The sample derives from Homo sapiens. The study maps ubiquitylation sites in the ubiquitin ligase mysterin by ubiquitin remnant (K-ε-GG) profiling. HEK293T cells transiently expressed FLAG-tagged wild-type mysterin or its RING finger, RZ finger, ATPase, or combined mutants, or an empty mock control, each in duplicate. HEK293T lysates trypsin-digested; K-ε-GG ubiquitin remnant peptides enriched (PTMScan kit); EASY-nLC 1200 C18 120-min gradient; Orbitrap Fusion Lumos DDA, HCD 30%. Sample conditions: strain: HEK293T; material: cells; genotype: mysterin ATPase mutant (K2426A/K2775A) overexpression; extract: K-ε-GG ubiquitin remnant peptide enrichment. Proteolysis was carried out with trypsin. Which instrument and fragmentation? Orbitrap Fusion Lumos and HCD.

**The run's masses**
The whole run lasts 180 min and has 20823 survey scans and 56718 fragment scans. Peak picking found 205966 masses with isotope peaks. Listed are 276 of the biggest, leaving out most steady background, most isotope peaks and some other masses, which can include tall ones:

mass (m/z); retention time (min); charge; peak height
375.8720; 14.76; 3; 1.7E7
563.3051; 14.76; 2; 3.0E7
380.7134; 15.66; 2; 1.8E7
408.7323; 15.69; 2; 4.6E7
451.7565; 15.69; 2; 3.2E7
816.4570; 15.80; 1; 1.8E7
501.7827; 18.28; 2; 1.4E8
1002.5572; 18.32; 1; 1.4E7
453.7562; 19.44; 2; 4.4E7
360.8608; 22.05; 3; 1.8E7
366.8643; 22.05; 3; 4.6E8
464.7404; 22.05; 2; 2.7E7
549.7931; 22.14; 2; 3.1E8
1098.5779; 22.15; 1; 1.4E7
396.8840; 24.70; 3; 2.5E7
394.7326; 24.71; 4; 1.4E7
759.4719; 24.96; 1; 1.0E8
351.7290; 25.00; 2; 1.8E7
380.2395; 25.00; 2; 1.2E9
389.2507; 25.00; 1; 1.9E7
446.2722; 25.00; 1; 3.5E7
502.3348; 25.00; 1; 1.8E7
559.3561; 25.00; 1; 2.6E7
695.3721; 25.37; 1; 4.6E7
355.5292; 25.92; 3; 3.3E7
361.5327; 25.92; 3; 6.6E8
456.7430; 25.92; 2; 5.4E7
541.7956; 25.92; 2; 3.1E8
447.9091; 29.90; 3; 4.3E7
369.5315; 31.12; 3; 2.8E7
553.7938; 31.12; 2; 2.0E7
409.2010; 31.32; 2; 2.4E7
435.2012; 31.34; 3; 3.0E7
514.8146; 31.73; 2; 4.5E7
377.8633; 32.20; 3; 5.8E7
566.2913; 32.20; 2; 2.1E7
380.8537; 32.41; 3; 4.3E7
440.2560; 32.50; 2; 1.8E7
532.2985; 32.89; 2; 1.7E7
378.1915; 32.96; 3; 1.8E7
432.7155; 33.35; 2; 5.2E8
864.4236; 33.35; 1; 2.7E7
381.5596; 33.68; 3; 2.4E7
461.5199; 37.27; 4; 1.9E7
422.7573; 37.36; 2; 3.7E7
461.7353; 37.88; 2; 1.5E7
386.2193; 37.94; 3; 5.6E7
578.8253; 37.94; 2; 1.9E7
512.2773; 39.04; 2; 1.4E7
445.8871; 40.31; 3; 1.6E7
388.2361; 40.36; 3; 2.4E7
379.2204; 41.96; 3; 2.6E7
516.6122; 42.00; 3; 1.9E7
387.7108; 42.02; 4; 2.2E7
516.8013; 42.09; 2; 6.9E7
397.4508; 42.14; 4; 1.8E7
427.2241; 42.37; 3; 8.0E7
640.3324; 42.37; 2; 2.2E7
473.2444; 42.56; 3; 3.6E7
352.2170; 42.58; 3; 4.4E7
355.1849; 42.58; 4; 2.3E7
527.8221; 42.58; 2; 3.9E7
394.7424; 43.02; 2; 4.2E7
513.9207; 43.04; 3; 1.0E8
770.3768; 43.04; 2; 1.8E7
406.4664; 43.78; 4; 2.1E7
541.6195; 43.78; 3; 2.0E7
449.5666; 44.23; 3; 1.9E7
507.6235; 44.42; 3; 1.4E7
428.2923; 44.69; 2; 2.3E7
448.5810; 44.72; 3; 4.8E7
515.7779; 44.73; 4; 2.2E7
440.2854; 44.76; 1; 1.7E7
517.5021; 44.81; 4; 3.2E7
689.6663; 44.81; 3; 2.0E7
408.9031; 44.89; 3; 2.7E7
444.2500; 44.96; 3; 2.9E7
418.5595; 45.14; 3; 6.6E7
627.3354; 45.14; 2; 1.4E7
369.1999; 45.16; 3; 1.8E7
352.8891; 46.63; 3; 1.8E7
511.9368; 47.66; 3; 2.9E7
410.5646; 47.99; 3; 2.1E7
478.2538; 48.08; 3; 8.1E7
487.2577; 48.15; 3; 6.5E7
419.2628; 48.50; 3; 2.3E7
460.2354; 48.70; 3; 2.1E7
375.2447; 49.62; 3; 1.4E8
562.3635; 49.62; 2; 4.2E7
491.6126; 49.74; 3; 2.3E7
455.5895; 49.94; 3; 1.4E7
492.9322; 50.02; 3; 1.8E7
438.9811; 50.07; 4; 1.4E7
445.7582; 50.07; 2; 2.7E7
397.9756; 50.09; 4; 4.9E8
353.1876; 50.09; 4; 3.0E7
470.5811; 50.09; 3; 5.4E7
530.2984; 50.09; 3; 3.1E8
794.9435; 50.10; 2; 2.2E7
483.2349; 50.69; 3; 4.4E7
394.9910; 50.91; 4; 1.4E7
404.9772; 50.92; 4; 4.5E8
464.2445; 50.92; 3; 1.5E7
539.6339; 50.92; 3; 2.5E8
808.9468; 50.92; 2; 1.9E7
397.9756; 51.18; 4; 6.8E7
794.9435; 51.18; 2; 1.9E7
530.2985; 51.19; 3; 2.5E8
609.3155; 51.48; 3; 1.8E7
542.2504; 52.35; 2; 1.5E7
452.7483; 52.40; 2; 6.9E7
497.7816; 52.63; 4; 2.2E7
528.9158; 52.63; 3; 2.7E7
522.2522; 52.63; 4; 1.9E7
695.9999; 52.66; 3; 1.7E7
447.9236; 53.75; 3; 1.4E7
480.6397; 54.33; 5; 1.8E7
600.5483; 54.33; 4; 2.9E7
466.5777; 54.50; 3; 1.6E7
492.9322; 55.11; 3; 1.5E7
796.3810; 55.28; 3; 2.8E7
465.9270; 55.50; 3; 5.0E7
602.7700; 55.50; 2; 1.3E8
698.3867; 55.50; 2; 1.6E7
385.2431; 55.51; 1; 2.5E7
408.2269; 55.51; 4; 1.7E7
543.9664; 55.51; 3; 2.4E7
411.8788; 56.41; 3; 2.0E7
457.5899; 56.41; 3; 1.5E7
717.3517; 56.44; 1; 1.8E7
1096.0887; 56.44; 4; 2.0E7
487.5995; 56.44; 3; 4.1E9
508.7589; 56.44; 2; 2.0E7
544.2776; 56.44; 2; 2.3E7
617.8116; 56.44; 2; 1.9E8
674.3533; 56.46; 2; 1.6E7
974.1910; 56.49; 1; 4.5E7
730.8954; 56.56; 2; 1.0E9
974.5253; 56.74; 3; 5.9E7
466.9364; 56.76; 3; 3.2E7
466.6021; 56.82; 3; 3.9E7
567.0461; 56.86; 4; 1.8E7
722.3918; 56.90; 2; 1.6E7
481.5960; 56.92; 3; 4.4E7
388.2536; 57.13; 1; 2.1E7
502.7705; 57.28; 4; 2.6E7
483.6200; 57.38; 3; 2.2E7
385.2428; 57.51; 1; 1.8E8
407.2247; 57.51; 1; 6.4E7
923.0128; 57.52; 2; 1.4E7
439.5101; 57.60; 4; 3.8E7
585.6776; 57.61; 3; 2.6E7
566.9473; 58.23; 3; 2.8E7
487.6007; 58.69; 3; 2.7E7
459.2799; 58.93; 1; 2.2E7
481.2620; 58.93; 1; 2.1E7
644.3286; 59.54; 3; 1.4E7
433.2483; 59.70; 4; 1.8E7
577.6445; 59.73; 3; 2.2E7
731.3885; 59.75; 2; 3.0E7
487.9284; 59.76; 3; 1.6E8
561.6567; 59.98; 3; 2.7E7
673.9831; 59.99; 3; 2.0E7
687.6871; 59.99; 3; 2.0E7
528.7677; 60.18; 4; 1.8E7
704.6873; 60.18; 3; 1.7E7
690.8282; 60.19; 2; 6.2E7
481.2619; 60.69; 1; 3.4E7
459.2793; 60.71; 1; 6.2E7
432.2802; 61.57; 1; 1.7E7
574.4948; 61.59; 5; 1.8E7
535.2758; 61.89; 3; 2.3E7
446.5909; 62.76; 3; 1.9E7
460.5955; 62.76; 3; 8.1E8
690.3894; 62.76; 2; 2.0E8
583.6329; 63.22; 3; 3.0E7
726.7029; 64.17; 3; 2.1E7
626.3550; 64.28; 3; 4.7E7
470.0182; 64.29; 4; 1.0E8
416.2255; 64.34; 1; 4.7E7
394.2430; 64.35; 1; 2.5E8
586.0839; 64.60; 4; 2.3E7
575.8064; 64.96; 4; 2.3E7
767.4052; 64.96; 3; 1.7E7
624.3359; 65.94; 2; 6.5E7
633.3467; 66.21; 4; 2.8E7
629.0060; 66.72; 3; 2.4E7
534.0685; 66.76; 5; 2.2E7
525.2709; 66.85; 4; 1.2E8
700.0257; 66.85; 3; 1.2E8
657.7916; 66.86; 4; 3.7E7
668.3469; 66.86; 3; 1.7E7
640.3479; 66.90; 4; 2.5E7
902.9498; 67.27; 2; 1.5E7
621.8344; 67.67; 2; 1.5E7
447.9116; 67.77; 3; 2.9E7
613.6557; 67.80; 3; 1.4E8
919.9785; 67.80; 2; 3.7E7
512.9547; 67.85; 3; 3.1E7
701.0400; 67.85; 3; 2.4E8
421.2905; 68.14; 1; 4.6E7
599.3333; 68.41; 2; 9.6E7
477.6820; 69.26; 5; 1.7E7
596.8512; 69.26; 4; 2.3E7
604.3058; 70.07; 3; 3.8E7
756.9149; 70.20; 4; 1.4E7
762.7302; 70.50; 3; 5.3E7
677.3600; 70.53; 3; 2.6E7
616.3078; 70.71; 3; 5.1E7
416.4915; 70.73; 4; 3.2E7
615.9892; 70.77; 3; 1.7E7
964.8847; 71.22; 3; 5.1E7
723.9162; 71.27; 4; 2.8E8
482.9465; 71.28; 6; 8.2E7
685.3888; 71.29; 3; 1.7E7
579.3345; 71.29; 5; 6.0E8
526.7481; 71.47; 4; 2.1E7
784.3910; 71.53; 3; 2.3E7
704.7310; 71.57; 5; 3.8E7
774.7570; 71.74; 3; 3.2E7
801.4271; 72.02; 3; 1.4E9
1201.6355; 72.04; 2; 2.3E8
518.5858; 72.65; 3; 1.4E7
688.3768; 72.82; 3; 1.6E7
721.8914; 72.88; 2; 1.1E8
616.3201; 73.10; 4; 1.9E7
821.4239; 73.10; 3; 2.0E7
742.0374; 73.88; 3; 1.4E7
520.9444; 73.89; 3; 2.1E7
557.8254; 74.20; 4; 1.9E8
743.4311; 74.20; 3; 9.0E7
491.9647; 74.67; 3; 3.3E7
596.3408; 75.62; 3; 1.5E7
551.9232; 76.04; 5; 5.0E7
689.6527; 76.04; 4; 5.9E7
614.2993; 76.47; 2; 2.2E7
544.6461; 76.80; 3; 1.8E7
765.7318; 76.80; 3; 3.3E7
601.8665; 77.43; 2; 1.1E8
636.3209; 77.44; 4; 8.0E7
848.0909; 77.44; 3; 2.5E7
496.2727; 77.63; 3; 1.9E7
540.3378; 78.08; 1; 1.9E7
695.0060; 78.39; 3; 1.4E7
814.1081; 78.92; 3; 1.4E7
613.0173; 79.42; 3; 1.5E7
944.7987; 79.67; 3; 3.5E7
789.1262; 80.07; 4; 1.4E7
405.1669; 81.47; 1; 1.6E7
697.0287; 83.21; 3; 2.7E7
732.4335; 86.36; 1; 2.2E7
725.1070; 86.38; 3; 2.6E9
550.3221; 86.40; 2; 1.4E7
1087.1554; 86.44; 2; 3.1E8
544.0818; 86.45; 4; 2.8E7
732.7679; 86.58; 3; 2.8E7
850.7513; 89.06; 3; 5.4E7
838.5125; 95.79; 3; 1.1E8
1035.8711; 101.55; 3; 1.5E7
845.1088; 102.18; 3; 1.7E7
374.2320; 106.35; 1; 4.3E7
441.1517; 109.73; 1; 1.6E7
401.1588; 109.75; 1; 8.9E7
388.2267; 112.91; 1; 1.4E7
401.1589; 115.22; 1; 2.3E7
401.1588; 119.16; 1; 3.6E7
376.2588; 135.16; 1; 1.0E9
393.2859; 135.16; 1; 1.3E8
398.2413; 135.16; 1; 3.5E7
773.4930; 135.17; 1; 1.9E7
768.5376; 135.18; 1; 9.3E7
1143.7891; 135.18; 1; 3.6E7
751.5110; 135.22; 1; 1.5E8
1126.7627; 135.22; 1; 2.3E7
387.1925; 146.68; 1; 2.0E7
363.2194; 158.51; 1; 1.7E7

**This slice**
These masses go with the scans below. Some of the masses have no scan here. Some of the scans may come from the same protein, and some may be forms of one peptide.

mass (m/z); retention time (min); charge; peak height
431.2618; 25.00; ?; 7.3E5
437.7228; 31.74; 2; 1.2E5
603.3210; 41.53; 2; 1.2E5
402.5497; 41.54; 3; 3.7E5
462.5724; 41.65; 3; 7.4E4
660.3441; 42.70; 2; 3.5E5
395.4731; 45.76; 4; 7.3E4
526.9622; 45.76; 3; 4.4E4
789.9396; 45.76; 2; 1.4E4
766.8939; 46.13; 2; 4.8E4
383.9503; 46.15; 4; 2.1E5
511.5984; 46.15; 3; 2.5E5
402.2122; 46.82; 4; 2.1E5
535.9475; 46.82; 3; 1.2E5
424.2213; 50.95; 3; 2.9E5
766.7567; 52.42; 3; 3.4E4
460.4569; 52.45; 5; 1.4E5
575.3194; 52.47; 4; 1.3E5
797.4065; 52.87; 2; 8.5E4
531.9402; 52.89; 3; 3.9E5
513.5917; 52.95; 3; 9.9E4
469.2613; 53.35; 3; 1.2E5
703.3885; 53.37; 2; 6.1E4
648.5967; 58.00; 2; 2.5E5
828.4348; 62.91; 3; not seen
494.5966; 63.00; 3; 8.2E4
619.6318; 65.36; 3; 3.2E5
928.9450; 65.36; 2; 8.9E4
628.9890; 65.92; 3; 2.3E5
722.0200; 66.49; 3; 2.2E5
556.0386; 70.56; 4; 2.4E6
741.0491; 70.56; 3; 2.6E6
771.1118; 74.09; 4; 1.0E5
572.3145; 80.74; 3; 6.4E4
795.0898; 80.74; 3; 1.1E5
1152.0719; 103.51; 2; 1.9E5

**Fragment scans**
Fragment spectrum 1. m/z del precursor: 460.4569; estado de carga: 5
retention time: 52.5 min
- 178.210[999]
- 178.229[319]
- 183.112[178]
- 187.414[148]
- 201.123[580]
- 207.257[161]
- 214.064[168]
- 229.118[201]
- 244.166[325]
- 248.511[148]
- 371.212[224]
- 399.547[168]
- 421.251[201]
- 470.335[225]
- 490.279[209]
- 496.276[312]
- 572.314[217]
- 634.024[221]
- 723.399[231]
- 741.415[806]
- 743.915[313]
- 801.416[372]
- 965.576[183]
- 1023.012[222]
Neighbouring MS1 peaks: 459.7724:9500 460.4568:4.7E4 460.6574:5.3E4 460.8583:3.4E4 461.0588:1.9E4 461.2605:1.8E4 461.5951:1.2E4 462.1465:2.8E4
Peaks accounted for: 470.335 (y4); 743.915 (y13²⁺); 496.276 (y13³⁺); 801.416 (y14²⁺ +D); 572.314 (y15³⁺ +L); 229.118 (b2 +LD); 201.123 (a2)
Candidates, best first:
- LDIK[GG]LDSEDKDKEGKPLLK 0.85
- another sequence or form 0.15
Protein: Elongation factor 2 (EEF2, P13639)

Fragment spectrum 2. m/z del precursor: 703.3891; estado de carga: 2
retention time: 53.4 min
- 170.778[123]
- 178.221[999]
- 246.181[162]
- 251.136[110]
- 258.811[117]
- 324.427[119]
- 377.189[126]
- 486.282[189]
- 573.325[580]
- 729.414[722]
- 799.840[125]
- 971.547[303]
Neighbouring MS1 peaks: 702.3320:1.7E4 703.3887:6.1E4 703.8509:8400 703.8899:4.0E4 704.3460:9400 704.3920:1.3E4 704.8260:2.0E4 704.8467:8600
Peaks accounted for: 246.181 (y2 +VK); 573.325 (y5 +PTE); 729.414 (y7 +GV); 971.547 (y8 +K[GG]); 486.282 (y8²⁺)
Candidates, best first:
- FSSLK[GG]GVPTEVK 0.90
Protein: HAUS augmin-like complex subunit 7 (HAUS7, Q99871)

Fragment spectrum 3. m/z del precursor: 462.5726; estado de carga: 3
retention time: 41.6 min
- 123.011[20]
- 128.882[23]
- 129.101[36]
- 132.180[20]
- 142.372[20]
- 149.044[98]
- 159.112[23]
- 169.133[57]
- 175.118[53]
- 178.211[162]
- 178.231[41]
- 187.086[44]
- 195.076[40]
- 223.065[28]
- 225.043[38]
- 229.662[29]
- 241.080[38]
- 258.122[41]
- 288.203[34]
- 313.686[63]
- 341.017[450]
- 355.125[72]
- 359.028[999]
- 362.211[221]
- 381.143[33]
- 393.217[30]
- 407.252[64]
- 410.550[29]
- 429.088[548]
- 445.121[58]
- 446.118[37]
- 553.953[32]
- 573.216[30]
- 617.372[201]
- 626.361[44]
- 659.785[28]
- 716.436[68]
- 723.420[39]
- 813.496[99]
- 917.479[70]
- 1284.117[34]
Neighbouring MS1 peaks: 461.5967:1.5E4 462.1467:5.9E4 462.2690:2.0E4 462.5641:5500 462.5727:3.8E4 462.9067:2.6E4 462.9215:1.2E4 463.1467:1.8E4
Peaks accounted for: 175.118 (y1 +R); 288.203 (y2 +L); 617.372 (y4 +SK[GG]); 716.436 (y5 +V); 813.496 (y6 +P); 407.252 (y6²⁺); 573.216 (b5); 241.080 (b2-H2O); 355.125 (b3-H2O)
Candidates, best first:
- EENAEPVSK[GG]LR 0.99
Protein: FAS-associated factor 1 (FAF1, Q9UNN5)

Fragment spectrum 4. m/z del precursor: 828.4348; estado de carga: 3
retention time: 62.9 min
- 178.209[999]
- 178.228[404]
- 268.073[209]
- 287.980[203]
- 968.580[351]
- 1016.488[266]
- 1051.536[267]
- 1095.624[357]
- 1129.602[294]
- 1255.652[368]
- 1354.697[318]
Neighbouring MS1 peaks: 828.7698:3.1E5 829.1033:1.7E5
Peaks accounted for: 1095.624 (y9); 1255.652 (y10 +C[Carbamidomethyl]); 1354.697 (y11 +V); 1016.488 (b8); 1129.602 (b9 +I)
Candidates, best first:
- KDETK[GG]TQAIVC[Carbamidomethyl]QQLDLTHLK 0.30
- K[GG]DETKTQAIVC[Carbamidomethyl]QQLDLTHLK 0.25
- another sequence or form 0.45
The fragments leave the site open.
Protein: ATP-binding cassette sub-family E member 1 (ABCE1, P61221), if the peptide is right

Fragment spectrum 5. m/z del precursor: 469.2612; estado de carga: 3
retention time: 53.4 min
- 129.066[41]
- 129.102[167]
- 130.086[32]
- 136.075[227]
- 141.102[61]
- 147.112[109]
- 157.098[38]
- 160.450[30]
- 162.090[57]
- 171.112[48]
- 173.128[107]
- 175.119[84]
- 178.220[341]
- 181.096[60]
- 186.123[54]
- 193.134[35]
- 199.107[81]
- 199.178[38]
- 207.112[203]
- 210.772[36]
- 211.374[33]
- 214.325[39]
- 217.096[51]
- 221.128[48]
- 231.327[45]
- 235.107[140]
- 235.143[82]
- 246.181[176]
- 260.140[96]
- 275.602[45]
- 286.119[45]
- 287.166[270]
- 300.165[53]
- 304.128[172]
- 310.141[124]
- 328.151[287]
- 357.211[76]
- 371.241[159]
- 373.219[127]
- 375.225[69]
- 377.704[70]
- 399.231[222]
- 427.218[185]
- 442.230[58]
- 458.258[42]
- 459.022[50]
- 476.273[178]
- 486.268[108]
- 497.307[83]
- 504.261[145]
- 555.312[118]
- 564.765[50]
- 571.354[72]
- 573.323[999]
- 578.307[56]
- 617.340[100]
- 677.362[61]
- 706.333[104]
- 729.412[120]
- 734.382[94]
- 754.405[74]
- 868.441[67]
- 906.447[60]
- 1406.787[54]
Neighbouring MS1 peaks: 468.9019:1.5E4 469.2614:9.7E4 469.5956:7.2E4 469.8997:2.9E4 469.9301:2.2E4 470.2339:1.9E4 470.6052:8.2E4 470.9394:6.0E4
The same neutral mass as scan 2, at another charge and at about the same time. Shared peaks include scan 2's y2, y5 and y7.
Peaks accounted for: 147.112 (y1 +K); 246.181 (y2 +V); 375.225 (y3 +E); 476.273 (y4 +T); 573.323 (y5 +P); 287.166 (y5²⁺); 729.412 (y7 +GV); 235.107 (b2 +FS); 677.362 (b5 +SLK[GG]); 734.382 (b6 +G); 129.102 (y1-H2O); 130.086 (y1-NH3); 357.211 (y3-H2O); 458.258 (y4-H2O); 555.312 (y5-H2O); 217.096 (b2-H2O); 304.128 (b3-H2O); 207.112 (a2); 157.098 (int. GV); 171.112 (int. PT-CO); 181.096 (int. PT-H2O); 199.107 (int. PT); 300.165 (int. K[GG]G); 310.141 (int. PTE-H2O); 328.151 (int. PTE); 427.218 (int. VPTE)
Candidates, best first:
- FSSLK[GG]GVPTEVK 0.99
Protein: HAUS augmin-like complex subunit 7 (HAUS7, Q99871)

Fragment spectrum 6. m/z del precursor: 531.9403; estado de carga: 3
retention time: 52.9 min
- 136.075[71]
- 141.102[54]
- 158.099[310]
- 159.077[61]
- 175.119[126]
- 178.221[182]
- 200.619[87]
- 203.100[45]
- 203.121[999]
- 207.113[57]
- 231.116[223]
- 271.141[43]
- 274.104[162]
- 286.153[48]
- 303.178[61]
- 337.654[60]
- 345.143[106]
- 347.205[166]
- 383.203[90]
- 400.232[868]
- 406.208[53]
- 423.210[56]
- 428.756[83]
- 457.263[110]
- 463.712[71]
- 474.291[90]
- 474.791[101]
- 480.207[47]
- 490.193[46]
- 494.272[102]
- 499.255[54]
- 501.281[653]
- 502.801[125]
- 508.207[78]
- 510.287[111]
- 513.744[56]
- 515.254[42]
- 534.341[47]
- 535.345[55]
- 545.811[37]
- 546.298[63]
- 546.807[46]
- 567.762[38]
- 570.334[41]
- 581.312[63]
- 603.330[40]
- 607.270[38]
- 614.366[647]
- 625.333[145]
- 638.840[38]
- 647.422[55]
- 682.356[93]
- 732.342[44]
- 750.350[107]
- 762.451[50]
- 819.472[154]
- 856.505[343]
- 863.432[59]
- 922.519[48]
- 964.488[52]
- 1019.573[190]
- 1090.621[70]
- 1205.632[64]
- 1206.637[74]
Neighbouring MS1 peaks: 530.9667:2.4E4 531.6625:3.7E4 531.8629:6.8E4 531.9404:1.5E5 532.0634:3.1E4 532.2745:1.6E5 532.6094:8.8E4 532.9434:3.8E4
Peaks accounted for: 175.119 (y1 +R); 303.178 (y3 +GA); 400.232 (y4 +P); 200.619 (y4²⁺); 501.281 (y5 +T); 614.366 (y6 +I); 856.505 (y7 +K[GG]); 428.756 (y7²⁺); 1019.573 (y8 +Y); 510.287 (y8²⁺); 545.811 (y9²⁺ +A); 1205.632 (y10 +D); 638.840 (y11²⁺ +A); 682.356 (y12²⁺ +S); 231.116 (b2 +MV); 286.153 (y3-NH3); 383.203 (y4-NH3); 203.121 (a2); 159.077 (int. SA); 274.104 (int. SAD); 345.143 (int. SADA); 406.208 (int. YK[GG]); 136.075 (immonium Y); 1206.637 (y10 iso1)
Candidates, best first:
- MVSADAYK[GG]ITPGAR 0.99
Protein: 2',3'-cyclic-nucleotide 3'-phosphodiesterase (CNP, P09543)

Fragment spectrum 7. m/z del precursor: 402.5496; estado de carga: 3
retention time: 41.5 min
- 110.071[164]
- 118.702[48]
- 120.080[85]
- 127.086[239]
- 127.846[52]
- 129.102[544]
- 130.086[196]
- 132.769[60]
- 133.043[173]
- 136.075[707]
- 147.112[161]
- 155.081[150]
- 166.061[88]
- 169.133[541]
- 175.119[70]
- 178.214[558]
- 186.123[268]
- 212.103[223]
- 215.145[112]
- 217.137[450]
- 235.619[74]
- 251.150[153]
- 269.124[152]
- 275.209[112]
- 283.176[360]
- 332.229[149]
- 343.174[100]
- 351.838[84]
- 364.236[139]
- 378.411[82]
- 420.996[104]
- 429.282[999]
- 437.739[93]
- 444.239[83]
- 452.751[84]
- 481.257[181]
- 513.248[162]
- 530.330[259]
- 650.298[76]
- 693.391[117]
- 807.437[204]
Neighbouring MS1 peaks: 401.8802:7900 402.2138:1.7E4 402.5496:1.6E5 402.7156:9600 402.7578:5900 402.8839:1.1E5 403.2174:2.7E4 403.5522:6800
Peaks accounted for: 147.112 (y1 +K); 275.209 (y2 +K); 332.229 (y3 +G); 429.282 (y4 +P); 215.145 (y4²⁺); 530.330 (y5 +T); 693.391 (y6 +Y); 807.437 (y7 +N); 452.751 (y8²⁺ +P); 481.257 (y9²⁺ +G); 513.248 (b5); 129.102 (y1-H2O); 130.086 (y1-NH3); 444.239 (y8-NH3²⁺); 217.137 (a2); 127.086 (int. GP-CO); 155.081 (int. GP); 186.123 (int. GK); 212.103 (int. PN); 269.124 (int. GPN); 283.176 (int. PGK); 136.075 (immonium Y)
Candidates, best first:
- IMGPNYTPGKK 0.99
Protein: Elongation factor 2 (EEF2, P13639)

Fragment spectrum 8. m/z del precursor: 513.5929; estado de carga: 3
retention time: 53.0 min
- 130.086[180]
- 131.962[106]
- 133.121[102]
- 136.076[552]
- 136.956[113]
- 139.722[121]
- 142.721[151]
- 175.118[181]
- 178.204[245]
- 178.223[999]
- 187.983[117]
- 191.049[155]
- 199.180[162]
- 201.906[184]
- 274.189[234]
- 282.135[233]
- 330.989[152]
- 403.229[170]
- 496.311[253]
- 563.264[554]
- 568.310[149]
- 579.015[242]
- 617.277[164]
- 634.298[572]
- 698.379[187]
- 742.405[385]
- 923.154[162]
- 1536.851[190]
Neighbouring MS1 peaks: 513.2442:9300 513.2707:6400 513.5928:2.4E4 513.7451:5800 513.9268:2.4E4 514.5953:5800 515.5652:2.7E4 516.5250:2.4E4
Peaks accounted for: 175.118 (y1 +R); 274.189 (y2 +V); 403.229 (y3 +E); 563.264 (y4 +C[Carbamidomethyl]); 282.135 (y4²⁺); 634.298 (y5 +A); 742.405 (b6); 617.277 (y5-NH3); 136.076 (immonium Y)
Candidates, best first:
- K[GG]LLTDGYAC[Carbamidomethyl]EVR 0.99
Protein: NF-kappa-B-repressing factor (NKRF, O15226)

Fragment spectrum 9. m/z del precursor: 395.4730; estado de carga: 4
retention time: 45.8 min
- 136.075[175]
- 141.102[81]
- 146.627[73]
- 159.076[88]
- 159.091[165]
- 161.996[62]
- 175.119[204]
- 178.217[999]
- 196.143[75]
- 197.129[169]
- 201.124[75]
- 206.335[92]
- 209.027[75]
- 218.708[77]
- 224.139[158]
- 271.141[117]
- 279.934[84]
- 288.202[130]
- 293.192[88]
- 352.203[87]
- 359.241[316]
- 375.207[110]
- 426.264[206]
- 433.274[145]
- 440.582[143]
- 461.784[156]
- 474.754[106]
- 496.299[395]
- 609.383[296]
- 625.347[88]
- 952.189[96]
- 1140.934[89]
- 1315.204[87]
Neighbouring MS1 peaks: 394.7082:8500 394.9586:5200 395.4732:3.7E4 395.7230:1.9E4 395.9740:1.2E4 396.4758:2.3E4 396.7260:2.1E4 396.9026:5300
Peaks accounted for: 175.119 (y1 +R); 288.202 (y2 +L); 359.241 (y3 +A); 496.299 (y4 +H); 609.383 (y5 +L); 426.264 (y6²⁺ +K[GG]); 461.784 (y7²⁺ +A); 224.139 (b2-H2O)
Candidates, best first:
- QLQESAAK[GG]LHALR 0.99
Protein: HAUS augmin-like complex subunit 7 (HAUS7, Q99871)

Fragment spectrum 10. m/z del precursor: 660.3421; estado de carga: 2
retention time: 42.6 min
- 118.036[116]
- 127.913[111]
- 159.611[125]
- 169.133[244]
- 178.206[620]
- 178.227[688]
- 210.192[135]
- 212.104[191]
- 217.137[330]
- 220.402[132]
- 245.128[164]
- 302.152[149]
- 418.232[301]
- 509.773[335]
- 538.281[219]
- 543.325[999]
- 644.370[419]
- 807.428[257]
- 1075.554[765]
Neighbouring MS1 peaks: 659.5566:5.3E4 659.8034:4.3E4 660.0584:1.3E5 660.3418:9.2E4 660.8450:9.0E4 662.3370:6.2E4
Against scan 7, this peptide measures about 114.04 Da heavier. Shifted by that mass, divided by the ion's charge: that scan's y4 to 543.325, y5 to 644.370, y6 to 807.428, y8²⁺ to 509.773, y9²⁺ to 538.281.
Peaks accounted for: 543.325 (y4); 644.370 (y5 +T); 807.428 (y6 +Y); 509.773 (y8²⁺ +PN); 1075.554 (y9 +G); 538.281 (y9²⁺); 245.128 (b2 +IM); 302.152 (b3 +G); 217.137 (a2); 212.104 (int. PN)
Candidates, best first:
- IMGPNYTPGK[GG]K 0.75
- IMGPNYTPGKK[GG] 0.25
The fragments leave the site open.
Protein: Elongation factor 2 (EEF2, P13639)

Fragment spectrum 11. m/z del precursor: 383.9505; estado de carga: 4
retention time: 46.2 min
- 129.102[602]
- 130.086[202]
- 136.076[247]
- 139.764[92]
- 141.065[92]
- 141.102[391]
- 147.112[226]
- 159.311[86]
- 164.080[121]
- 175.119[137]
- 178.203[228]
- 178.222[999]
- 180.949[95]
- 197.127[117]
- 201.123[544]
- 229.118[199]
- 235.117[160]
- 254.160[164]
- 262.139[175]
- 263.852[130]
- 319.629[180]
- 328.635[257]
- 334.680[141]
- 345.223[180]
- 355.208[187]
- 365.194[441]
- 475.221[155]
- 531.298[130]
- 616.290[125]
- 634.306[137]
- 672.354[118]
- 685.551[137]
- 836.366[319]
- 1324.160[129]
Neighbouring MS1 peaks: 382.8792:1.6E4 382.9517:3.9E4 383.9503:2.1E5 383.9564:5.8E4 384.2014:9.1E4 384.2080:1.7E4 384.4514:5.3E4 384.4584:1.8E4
Peaks accounted for: 147.112 (y1 +K); 262.139 (y2 +D); 634.306 (y5 +EDK); 836.366 (y7 +DS); 475.221 (y8²⁺ +L); 229.118 (b2 +LD); 129.102 (y1-H2O); 130.086 (y1-NH3); 616.290 (y5-H2O); 201.123 (a2)
Candidates, best first:
- LDIK[GG]LDSEDKDK 0.99
Protein: Elongation factor 2 (EEF2, P13639)

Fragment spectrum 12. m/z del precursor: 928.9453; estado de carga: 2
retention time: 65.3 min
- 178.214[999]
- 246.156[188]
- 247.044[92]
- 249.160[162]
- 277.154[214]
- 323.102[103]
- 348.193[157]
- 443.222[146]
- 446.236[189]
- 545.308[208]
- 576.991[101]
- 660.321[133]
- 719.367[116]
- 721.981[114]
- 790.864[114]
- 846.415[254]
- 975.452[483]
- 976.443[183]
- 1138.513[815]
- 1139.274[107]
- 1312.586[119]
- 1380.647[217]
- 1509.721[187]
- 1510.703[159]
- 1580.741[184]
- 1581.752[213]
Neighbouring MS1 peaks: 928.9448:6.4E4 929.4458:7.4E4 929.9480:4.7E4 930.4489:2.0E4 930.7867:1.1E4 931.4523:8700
Peaks accounted for: 246.156 (y2 +AR); 446.236 (y4 +AE); 545.308 (y5 +V); 660.321 (y6 +D); 846.415 (y7 +W); 975.452 (y8 +E); 1138.513 (y9 +Y); 1380.647 (y10 +K[GG]); 1509.721 (y11 +E); 1580.741 (y12 +A); 790.864 (y12²⁺); 277.154 (b2 +YL); 348.193 (b3 +A); 719.367 (b5 +EK[GG]); 1312.586 (b9); 249.160 (a2); 443.222 (int. AEK[GG]); 1581.752 (y12 iso1)
Candidates, best first:
- YLAEK[GG]YEWDVAEAR 0.99
Protein: Elongation factor 2 (EEF2, P13639)

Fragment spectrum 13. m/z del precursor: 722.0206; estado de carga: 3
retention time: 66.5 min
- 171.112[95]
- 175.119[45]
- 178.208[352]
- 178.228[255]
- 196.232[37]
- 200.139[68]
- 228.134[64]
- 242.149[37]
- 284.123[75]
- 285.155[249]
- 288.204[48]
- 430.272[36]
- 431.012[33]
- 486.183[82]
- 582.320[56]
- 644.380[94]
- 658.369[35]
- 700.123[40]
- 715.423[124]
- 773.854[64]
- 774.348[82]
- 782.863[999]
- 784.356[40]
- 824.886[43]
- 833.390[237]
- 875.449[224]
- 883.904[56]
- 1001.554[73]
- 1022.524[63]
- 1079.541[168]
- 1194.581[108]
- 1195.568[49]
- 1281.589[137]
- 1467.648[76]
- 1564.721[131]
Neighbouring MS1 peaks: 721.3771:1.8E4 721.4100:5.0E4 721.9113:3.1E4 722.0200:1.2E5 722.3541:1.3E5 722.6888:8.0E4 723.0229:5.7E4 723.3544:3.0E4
Peaks accounted for: 175.119 (y1 +R); 288.204 (y2 +L); 644.380 (y4 +NK[GG]); 715.423 (y5 +A); 875.449 (y6 +C[Carbamidomethyl]); 1022.524 (y7 +F); 1079.541 (y8 +G); 1194.581 (y9 +D); 1281.589 (y10 +S); 1467.648 (y12 +GE); 1564.721 (y13 +P); 782.863 (y13²⁺); 833.390 (y14²⁺ +T); 883.904 (y15²⁺ +T); 171.112 (b2 +GL); 285.155 (b3 +N); 773.854 (y13-H2O²⁺); 774.348 (y13-NH3²⁺); 824.886 (y14-NH3²⁺); 582.320 (b6-H2O); 200.139 (int. LN-CO); 228.134 (int. LN); 284.123 (int. PGE); 486.183 (int. PGESD)
Candidates, best first:
- GLNLTTPGESDGFC[Carbamidomethyl]ANK[GG]LR 0.99
Protein: Coronin-7 (CORO7, P57737)

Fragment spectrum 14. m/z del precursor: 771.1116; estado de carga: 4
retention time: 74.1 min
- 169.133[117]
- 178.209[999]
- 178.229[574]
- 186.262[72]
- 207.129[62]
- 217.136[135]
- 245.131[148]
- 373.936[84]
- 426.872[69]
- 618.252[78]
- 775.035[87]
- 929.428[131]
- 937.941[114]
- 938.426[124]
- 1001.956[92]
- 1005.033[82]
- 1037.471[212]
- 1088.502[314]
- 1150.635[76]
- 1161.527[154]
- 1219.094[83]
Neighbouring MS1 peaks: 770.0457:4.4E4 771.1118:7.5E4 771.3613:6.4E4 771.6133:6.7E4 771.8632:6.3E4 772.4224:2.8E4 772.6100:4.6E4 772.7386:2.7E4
Peaks accounted for: 1001.956 (y15²⁺); 1037.471 (y16²⁺ +A); 1161.527 (y18²⁺ +FT); 245.131 (b2 +LM); 217.136 (a2)
Candidates, best first:
- LMAAMEIFTAQQQEDIK[GG]DEDEREAR 0.60
- another sequence or form 0.40
Protein: FAS-associated factor 1 (FAF1, Q9UNN5), if the peptide is right

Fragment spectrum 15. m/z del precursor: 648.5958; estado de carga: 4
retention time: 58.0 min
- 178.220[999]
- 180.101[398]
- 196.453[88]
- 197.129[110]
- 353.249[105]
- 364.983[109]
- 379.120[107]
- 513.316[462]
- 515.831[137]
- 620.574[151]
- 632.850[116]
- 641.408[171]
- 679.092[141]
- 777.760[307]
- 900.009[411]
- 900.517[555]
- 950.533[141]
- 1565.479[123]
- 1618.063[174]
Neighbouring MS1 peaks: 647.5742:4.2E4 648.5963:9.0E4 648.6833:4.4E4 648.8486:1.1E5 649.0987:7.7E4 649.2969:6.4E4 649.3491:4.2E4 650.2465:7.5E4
Peaks accounted for: 513.316 (y4); 641.408 (y5 +K); 515.831 (y8²⁺ +LYL); 900.009 (y14²⁺); 950.533 (y15²⁺ +T); 777.760 (y19³⁺); 900.517 (y7-NH3); 197.129 (b2-CH4SO)
Candidates, best first:
- IM[Oxidation]GPNYTPGK[GG]KEDLYLKPIQR 0.45
- IM[Oxidation]GPNYTPGKK[GG]EDLYLKPIQR 0.40
The fragments leave the site open.
Protein: Elongation factor 2 (EEF2, P13639)

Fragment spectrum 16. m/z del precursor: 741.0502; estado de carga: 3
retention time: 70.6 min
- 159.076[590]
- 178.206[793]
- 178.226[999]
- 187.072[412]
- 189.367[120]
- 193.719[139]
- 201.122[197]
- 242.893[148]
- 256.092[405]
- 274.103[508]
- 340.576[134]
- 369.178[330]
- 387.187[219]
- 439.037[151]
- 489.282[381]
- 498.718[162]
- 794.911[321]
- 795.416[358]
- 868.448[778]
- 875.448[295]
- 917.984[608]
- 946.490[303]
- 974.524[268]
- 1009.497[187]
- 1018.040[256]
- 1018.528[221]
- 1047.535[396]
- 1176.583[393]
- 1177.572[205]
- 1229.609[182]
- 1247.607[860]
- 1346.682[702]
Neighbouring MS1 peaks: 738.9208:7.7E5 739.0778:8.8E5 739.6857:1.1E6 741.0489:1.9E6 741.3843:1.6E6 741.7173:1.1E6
Peaks accounted for: 946.490 (y8); 1047.535 (y9 +T); 1176.583 (y10 +E); 1247.607 (y11 +A); 794.911 (y13²⁺ +K[GG]V); 868.448 (y14²⁺ +F); 917.984 (y15²⁺ +V); 1018.040 (y17²⁺ +SL); 187.072 (b2 +DA); 274.103 (b3 +S); 387.187 (b4 +L); 875.448 (b7 +VFK[GG]); 974.524 (b8 +V); 1346.682 (b12); 1229.609 (y11-H2O); 256.092 (b3-H2O); 369.178 (b4-H2O); 159.076 (a2); 201.122 (int. SL); 489.282 (int. VFK[GG]); 795.416 (y13²⁺ iso1)
Candidates, best first:
- DASLVFK[GG]VAETANEEEVKK 0.99
Protein: ATP-binding cassette sub-family E member 1 (ABCE1, P61221)

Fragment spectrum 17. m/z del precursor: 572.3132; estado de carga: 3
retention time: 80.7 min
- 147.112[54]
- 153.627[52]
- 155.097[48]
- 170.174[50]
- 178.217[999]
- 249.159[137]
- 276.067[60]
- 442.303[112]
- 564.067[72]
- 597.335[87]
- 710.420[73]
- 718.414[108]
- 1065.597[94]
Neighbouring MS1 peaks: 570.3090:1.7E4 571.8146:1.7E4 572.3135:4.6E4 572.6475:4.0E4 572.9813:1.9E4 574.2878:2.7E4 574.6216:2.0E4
Peaks accounted for: 147.112 (y1 +K); 442.303 (y4 +PVV); 718.414 (y6 +FE); 1065.597 (y9 +SFL); 249.159 (a2)
Candidates, best first:
- YIMK[GG]SFLFEPVVK 0.90
Protein: Serine/threonine-protein phosphatase 4 regulatory subunit 3A (PPP4R3A, Q6IN85)

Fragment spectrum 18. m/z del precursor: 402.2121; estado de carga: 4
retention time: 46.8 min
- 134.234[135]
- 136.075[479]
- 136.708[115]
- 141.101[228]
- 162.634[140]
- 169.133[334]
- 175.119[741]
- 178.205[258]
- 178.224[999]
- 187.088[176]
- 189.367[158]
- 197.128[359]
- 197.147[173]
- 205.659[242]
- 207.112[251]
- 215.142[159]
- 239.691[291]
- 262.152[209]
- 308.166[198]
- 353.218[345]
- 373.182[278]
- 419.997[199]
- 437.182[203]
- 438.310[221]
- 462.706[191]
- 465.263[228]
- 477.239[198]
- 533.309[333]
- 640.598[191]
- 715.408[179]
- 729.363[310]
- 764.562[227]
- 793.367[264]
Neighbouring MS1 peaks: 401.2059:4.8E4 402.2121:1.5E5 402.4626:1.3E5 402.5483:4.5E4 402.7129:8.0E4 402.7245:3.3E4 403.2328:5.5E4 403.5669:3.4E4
Peaks accounted for: 175.119 (y1 +R); 437.182 (y3 +M[Oxidation]D); 793.367 (y5 +NK[GG]); 462.706 (y6²⁺ +M); 438.310 (b4); 373.182 (y3-CH4SO); 729.363 (y5-CH4SO)
Candidates, best first:
- IKPVLMMNK[GG]M[Oxidation]DR 0.90
Protein: Elongation factor 2 (EEF2, P13639)

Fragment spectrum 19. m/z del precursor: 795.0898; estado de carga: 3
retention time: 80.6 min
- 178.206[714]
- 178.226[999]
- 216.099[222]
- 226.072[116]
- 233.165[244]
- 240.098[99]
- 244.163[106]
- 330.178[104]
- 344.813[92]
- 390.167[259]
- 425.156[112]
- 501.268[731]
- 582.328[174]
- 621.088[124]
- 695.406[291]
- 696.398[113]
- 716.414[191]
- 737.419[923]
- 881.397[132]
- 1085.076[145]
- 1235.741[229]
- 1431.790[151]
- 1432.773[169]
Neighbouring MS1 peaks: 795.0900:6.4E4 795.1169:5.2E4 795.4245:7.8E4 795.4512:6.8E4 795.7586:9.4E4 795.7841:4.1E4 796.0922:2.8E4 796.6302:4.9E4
Peaks accounted for: 244.163 (y2 +PK); 737.419 (y7); 716.414 (y12²⁺); 216.099 (b2 +TN); 881.397 (b7); 390.167 (int. PEY); 582.328 (int. PLK[GG]E); 695.406 (int. PLK[GG]EI)
Candidates, best first:
- TNPEYIYAPLK[GG]EIPPADIPK 0.90
Protein: NF-kappa-B-repressing factor (NKRF, O15226)

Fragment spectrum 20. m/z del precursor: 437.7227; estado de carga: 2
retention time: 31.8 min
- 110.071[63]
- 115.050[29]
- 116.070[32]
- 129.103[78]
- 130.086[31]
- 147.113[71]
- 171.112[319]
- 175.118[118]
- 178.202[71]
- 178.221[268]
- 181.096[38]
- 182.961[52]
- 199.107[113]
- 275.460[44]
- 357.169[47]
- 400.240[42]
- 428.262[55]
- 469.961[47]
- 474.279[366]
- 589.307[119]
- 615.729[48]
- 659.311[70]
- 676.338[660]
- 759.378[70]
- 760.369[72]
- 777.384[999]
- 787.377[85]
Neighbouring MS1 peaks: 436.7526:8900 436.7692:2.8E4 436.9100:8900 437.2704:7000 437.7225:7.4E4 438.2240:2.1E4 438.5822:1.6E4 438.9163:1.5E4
Peaks accounted for: 175.118 (y1 +R); 474.279 (y3 +K[GG]G); 589.307 (y4 +D); 676.338 (y5 +S); 777.384 (y6 +T); 199.107 (b2 +PT); 659.311 (y5-NH3); 759.378 (y6-H2O); 181.096 (b2-H2O); 171.112 (a2)
Candidates, best first:
- PTSDK[GG]GR 0.99
Protein: Elongation factor 2 (EEF2, P13639)

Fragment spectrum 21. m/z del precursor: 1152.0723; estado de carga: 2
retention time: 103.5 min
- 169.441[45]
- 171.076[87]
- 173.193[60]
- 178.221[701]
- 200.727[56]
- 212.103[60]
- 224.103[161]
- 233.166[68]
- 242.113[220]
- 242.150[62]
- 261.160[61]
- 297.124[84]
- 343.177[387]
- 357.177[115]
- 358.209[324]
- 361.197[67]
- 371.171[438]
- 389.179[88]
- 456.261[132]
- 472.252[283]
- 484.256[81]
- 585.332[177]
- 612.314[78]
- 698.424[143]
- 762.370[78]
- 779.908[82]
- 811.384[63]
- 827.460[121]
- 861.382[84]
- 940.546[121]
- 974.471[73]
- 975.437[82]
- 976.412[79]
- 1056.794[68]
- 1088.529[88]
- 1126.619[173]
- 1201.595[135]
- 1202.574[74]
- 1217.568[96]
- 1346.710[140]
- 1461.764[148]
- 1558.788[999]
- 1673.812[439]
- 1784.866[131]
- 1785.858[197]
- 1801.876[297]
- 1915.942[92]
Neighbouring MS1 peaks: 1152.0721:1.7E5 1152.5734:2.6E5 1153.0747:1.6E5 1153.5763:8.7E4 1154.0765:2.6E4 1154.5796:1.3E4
Peaks accounted for: -
Candidates, best first: not identified

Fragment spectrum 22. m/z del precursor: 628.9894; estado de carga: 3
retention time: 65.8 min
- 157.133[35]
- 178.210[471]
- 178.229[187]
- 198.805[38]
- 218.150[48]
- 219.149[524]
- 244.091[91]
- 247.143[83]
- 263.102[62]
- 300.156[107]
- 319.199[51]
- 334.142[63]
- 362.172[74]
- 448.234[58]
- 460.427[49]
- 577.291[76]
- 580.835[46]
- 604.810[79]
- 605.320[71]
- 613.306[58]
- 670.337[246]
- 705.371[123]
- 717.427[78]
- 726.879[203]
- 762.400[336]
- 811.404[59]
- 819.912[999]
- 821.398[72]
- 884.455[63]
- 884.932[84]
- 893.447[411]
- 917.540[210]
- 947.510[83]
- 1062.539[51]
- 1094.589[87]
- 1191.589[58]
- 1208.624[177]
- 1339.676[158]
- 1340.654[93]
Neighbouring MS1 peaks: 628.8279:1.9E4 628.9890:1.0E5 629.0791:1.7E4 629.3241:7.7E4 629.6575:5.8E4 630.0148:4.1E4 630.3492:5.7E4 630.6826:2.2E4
Peaks accounted for: 218.150 (y2 +AK); 319.199 (y3 +T); 448.234 (y4 +E); 577.291 (y5 +E); 705.371 (y6 +K); 947.510 (y7 +K[GG]); 1094.589 (y8 +F); 1208.624 (y9 +N); 604.810 (y9²⁺); 1339.676 (y10 +M); 670.337 (y10²⁺); 726.879 (y11²⁺ +I); 762.400 (y12²⁺ +A); 819.912 (y13²⁺ +D); 893.447 (y14²⁺ +F); 247.143 (b2 +VF); 362.172 (b3 +D); 1191.589 (y9-NH3); 811.404 (y13-NH3²⁺); 884.455 (y14-H2O²⁺); 884.932 (y14-NH3²⁺); 219.149 (a2); 263.102 (int. FD); 300.156 (int. DAI); 334.142 (int. FDA)
Candidates, best first:
- VFDAIMNFK[GG]KEETAK 0.95
Protein: Elongation factor 2 (EEF2, P13639)

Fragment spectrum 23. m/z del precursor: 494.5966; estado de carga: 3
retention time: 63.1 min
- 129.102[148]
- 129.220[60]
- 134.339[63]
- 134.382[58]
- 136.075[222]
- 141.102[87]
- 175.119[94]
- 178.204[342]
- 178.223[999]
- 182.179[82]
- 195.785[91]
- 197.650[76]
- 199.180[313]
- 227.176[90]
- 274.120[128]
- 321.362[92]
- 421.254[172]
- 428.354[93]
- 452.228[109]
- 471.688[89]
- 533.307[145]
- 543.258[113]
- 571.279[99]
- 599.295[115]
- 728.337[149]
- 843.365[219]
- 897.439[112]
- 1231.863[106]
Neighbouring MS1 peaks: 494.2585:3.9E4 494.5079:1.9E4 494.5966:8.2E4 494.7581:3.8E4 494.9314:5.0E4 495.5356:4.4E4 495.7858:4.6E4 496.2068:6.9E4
Peaks accounted for: 175.119 (y1 +R); 452.228 (y3 +YN); 599.295 (y4 +F); 728.337 (y5 +E); 843.365 (y6 +D); 543.258 (y7²⁺ +K[GG]); 227.176 (b2 +II); 199.180 (a2); 136.075 (immonium Y)
Candidates, best first:
- IIGLK[GG]DEFYNR 0.99
Protein: Serine/threonine-protein phosphatase 4 regulatory subunit 3A (PPP4R3A, Q6IN85) (or a close relative)

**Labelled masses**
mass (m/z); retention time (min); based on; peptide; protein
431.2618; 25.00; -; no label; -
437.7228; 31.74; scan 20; PTSDK[GG]GR; EEF2
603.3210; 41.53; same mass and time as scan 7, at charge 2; IMGPNYTPGKK; EEF2
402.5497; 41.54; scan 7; IMGPNYTPGKK; EEF2
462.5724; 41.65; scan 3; EENAEPVSK[GG]LR; FAF1
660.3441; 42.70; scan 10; IMGPNYTPGK[GG]K (site uncertain); EEF2
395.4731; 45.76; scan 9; QLQESAAK[GG]LHALR; HAUS7
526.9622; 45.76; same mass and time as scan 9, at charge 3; QLQESAAK[GG]LHALR; HAUS7
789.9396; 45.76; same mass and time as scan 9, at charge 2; QLQESAAK[GG]LHALR; HAUS7
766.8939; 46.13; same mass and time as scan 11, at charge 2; LDIK[GG]LDSEDKDK; EEF2
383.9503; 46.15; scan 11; LDIK[GG]LDSEDKDK; EEF2
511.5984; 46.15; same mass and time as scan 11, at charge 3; LDIK[GG]LDSEDKDK; EEF2
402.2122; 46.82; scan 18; IKPVLMMNK[GG]M[Oxidation]DR; EEF2
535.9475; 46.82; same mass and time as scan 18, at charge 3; IKPVLMMNK[GG]M[Oxidation]DR; EEF2
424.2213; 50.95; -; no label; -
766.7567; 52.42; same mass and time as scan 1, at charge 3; LDIK[GG]LDSEDKDKEGKPLLK; EEF2
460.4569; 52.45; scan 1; LDIK[GG]LDSEDKDKEGKPLLK; EEF2
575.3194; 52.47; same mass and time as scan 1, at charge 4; LDIK[GG]LDSEDKDKEGKPLLK; EEF2
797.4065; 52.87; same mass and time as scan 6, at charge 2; MVSADAYK[GG]ITPGAR; CNP
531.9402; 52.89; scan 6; MVSADAYK[GG]ITPGAR; CNP
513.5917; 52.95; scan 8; K[GG]LLTDGYAC[Carbamidomethyl]EVR; NKRF
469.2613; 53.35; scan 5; FSSLK[GG]GVPTEVK; HAUS7
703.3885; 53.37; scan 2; FSSLK[GG]GVPTEVK; HAUS7
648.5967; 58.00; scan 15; IM[Oxidation]GPNYTPGK[GG]KEDLYLKPIQR (site uncertain); EEF2
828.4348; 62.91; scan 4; KDETK[GG]TQAIVC[Carbamidomethyl]QQLDLTHLK (only a guess); ABCE1, if the peptide is right
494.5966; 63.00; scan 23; IIGLK[GG]DEFYNR; PPP4R3A (or a close relative)
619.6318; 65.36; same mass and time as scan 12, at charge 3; YLAEK[GG]YEWDVAEAR; EEF2
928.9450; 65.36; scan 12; YLAEK[GG]YEWDVAEAR; EEF2
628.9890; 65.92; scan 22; VFDAIMNFK[GG]KEETAK; EEF2
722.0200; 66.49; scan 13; GLNLTTPGESDGFC[Carbamidomethyl]ANK[GG]LR; CORO7
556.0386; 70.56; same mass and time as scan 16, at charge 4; DASLVFK[GG]VAETANEEEVKK; ABCE1
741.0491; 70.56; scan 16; DASLVFK[GG]VAETANEEEVKK; ABCE1
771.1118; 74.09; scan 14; LMAAMEIFTAQQQEDIK[GG]DEDEREAR (uncertain); FAF1, if the peptide is right
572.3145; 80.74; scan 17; YIMK[GG]SFLFEPVVK; PPP4R3A
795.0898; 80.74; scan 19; TNPEYIYAPLK[GG]EIPPADIPK; NKRF
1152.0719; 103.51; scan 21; no label; -

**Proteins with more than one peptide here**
- Scans 1, 7, 10, 11, 12, 15, 18, 20 and 22: 8 peptides of Elongation factor 2 (EEF2, P13639). These scans cover residues 151-162, 300-314, 319-337, 403-409, 429-449 and 634-647 of its 858 residues.
- Scans 2, 5 and 9: 2 peptides of HAUS augmin-like complex subunit 7 (HAUS7, Q99871). These scans cover residues 84-95 and 221-233 of its 358 residues.
- Scans 8 and 19: 2 peptides of NF-kappa-B-repressing factor (NKRF, O15226). These scans cover residues 212-231 and 234-245 of its 690 residues.
- Scans 17 and 23: 2 peptides of Serine/threonine-protein phosphatase 4 regulatory subunit 3A (PPP4R3A, Q6IN85). These scans cover residues 562-585 of its 833 residues. 1 of the peptides could also come from a close relative.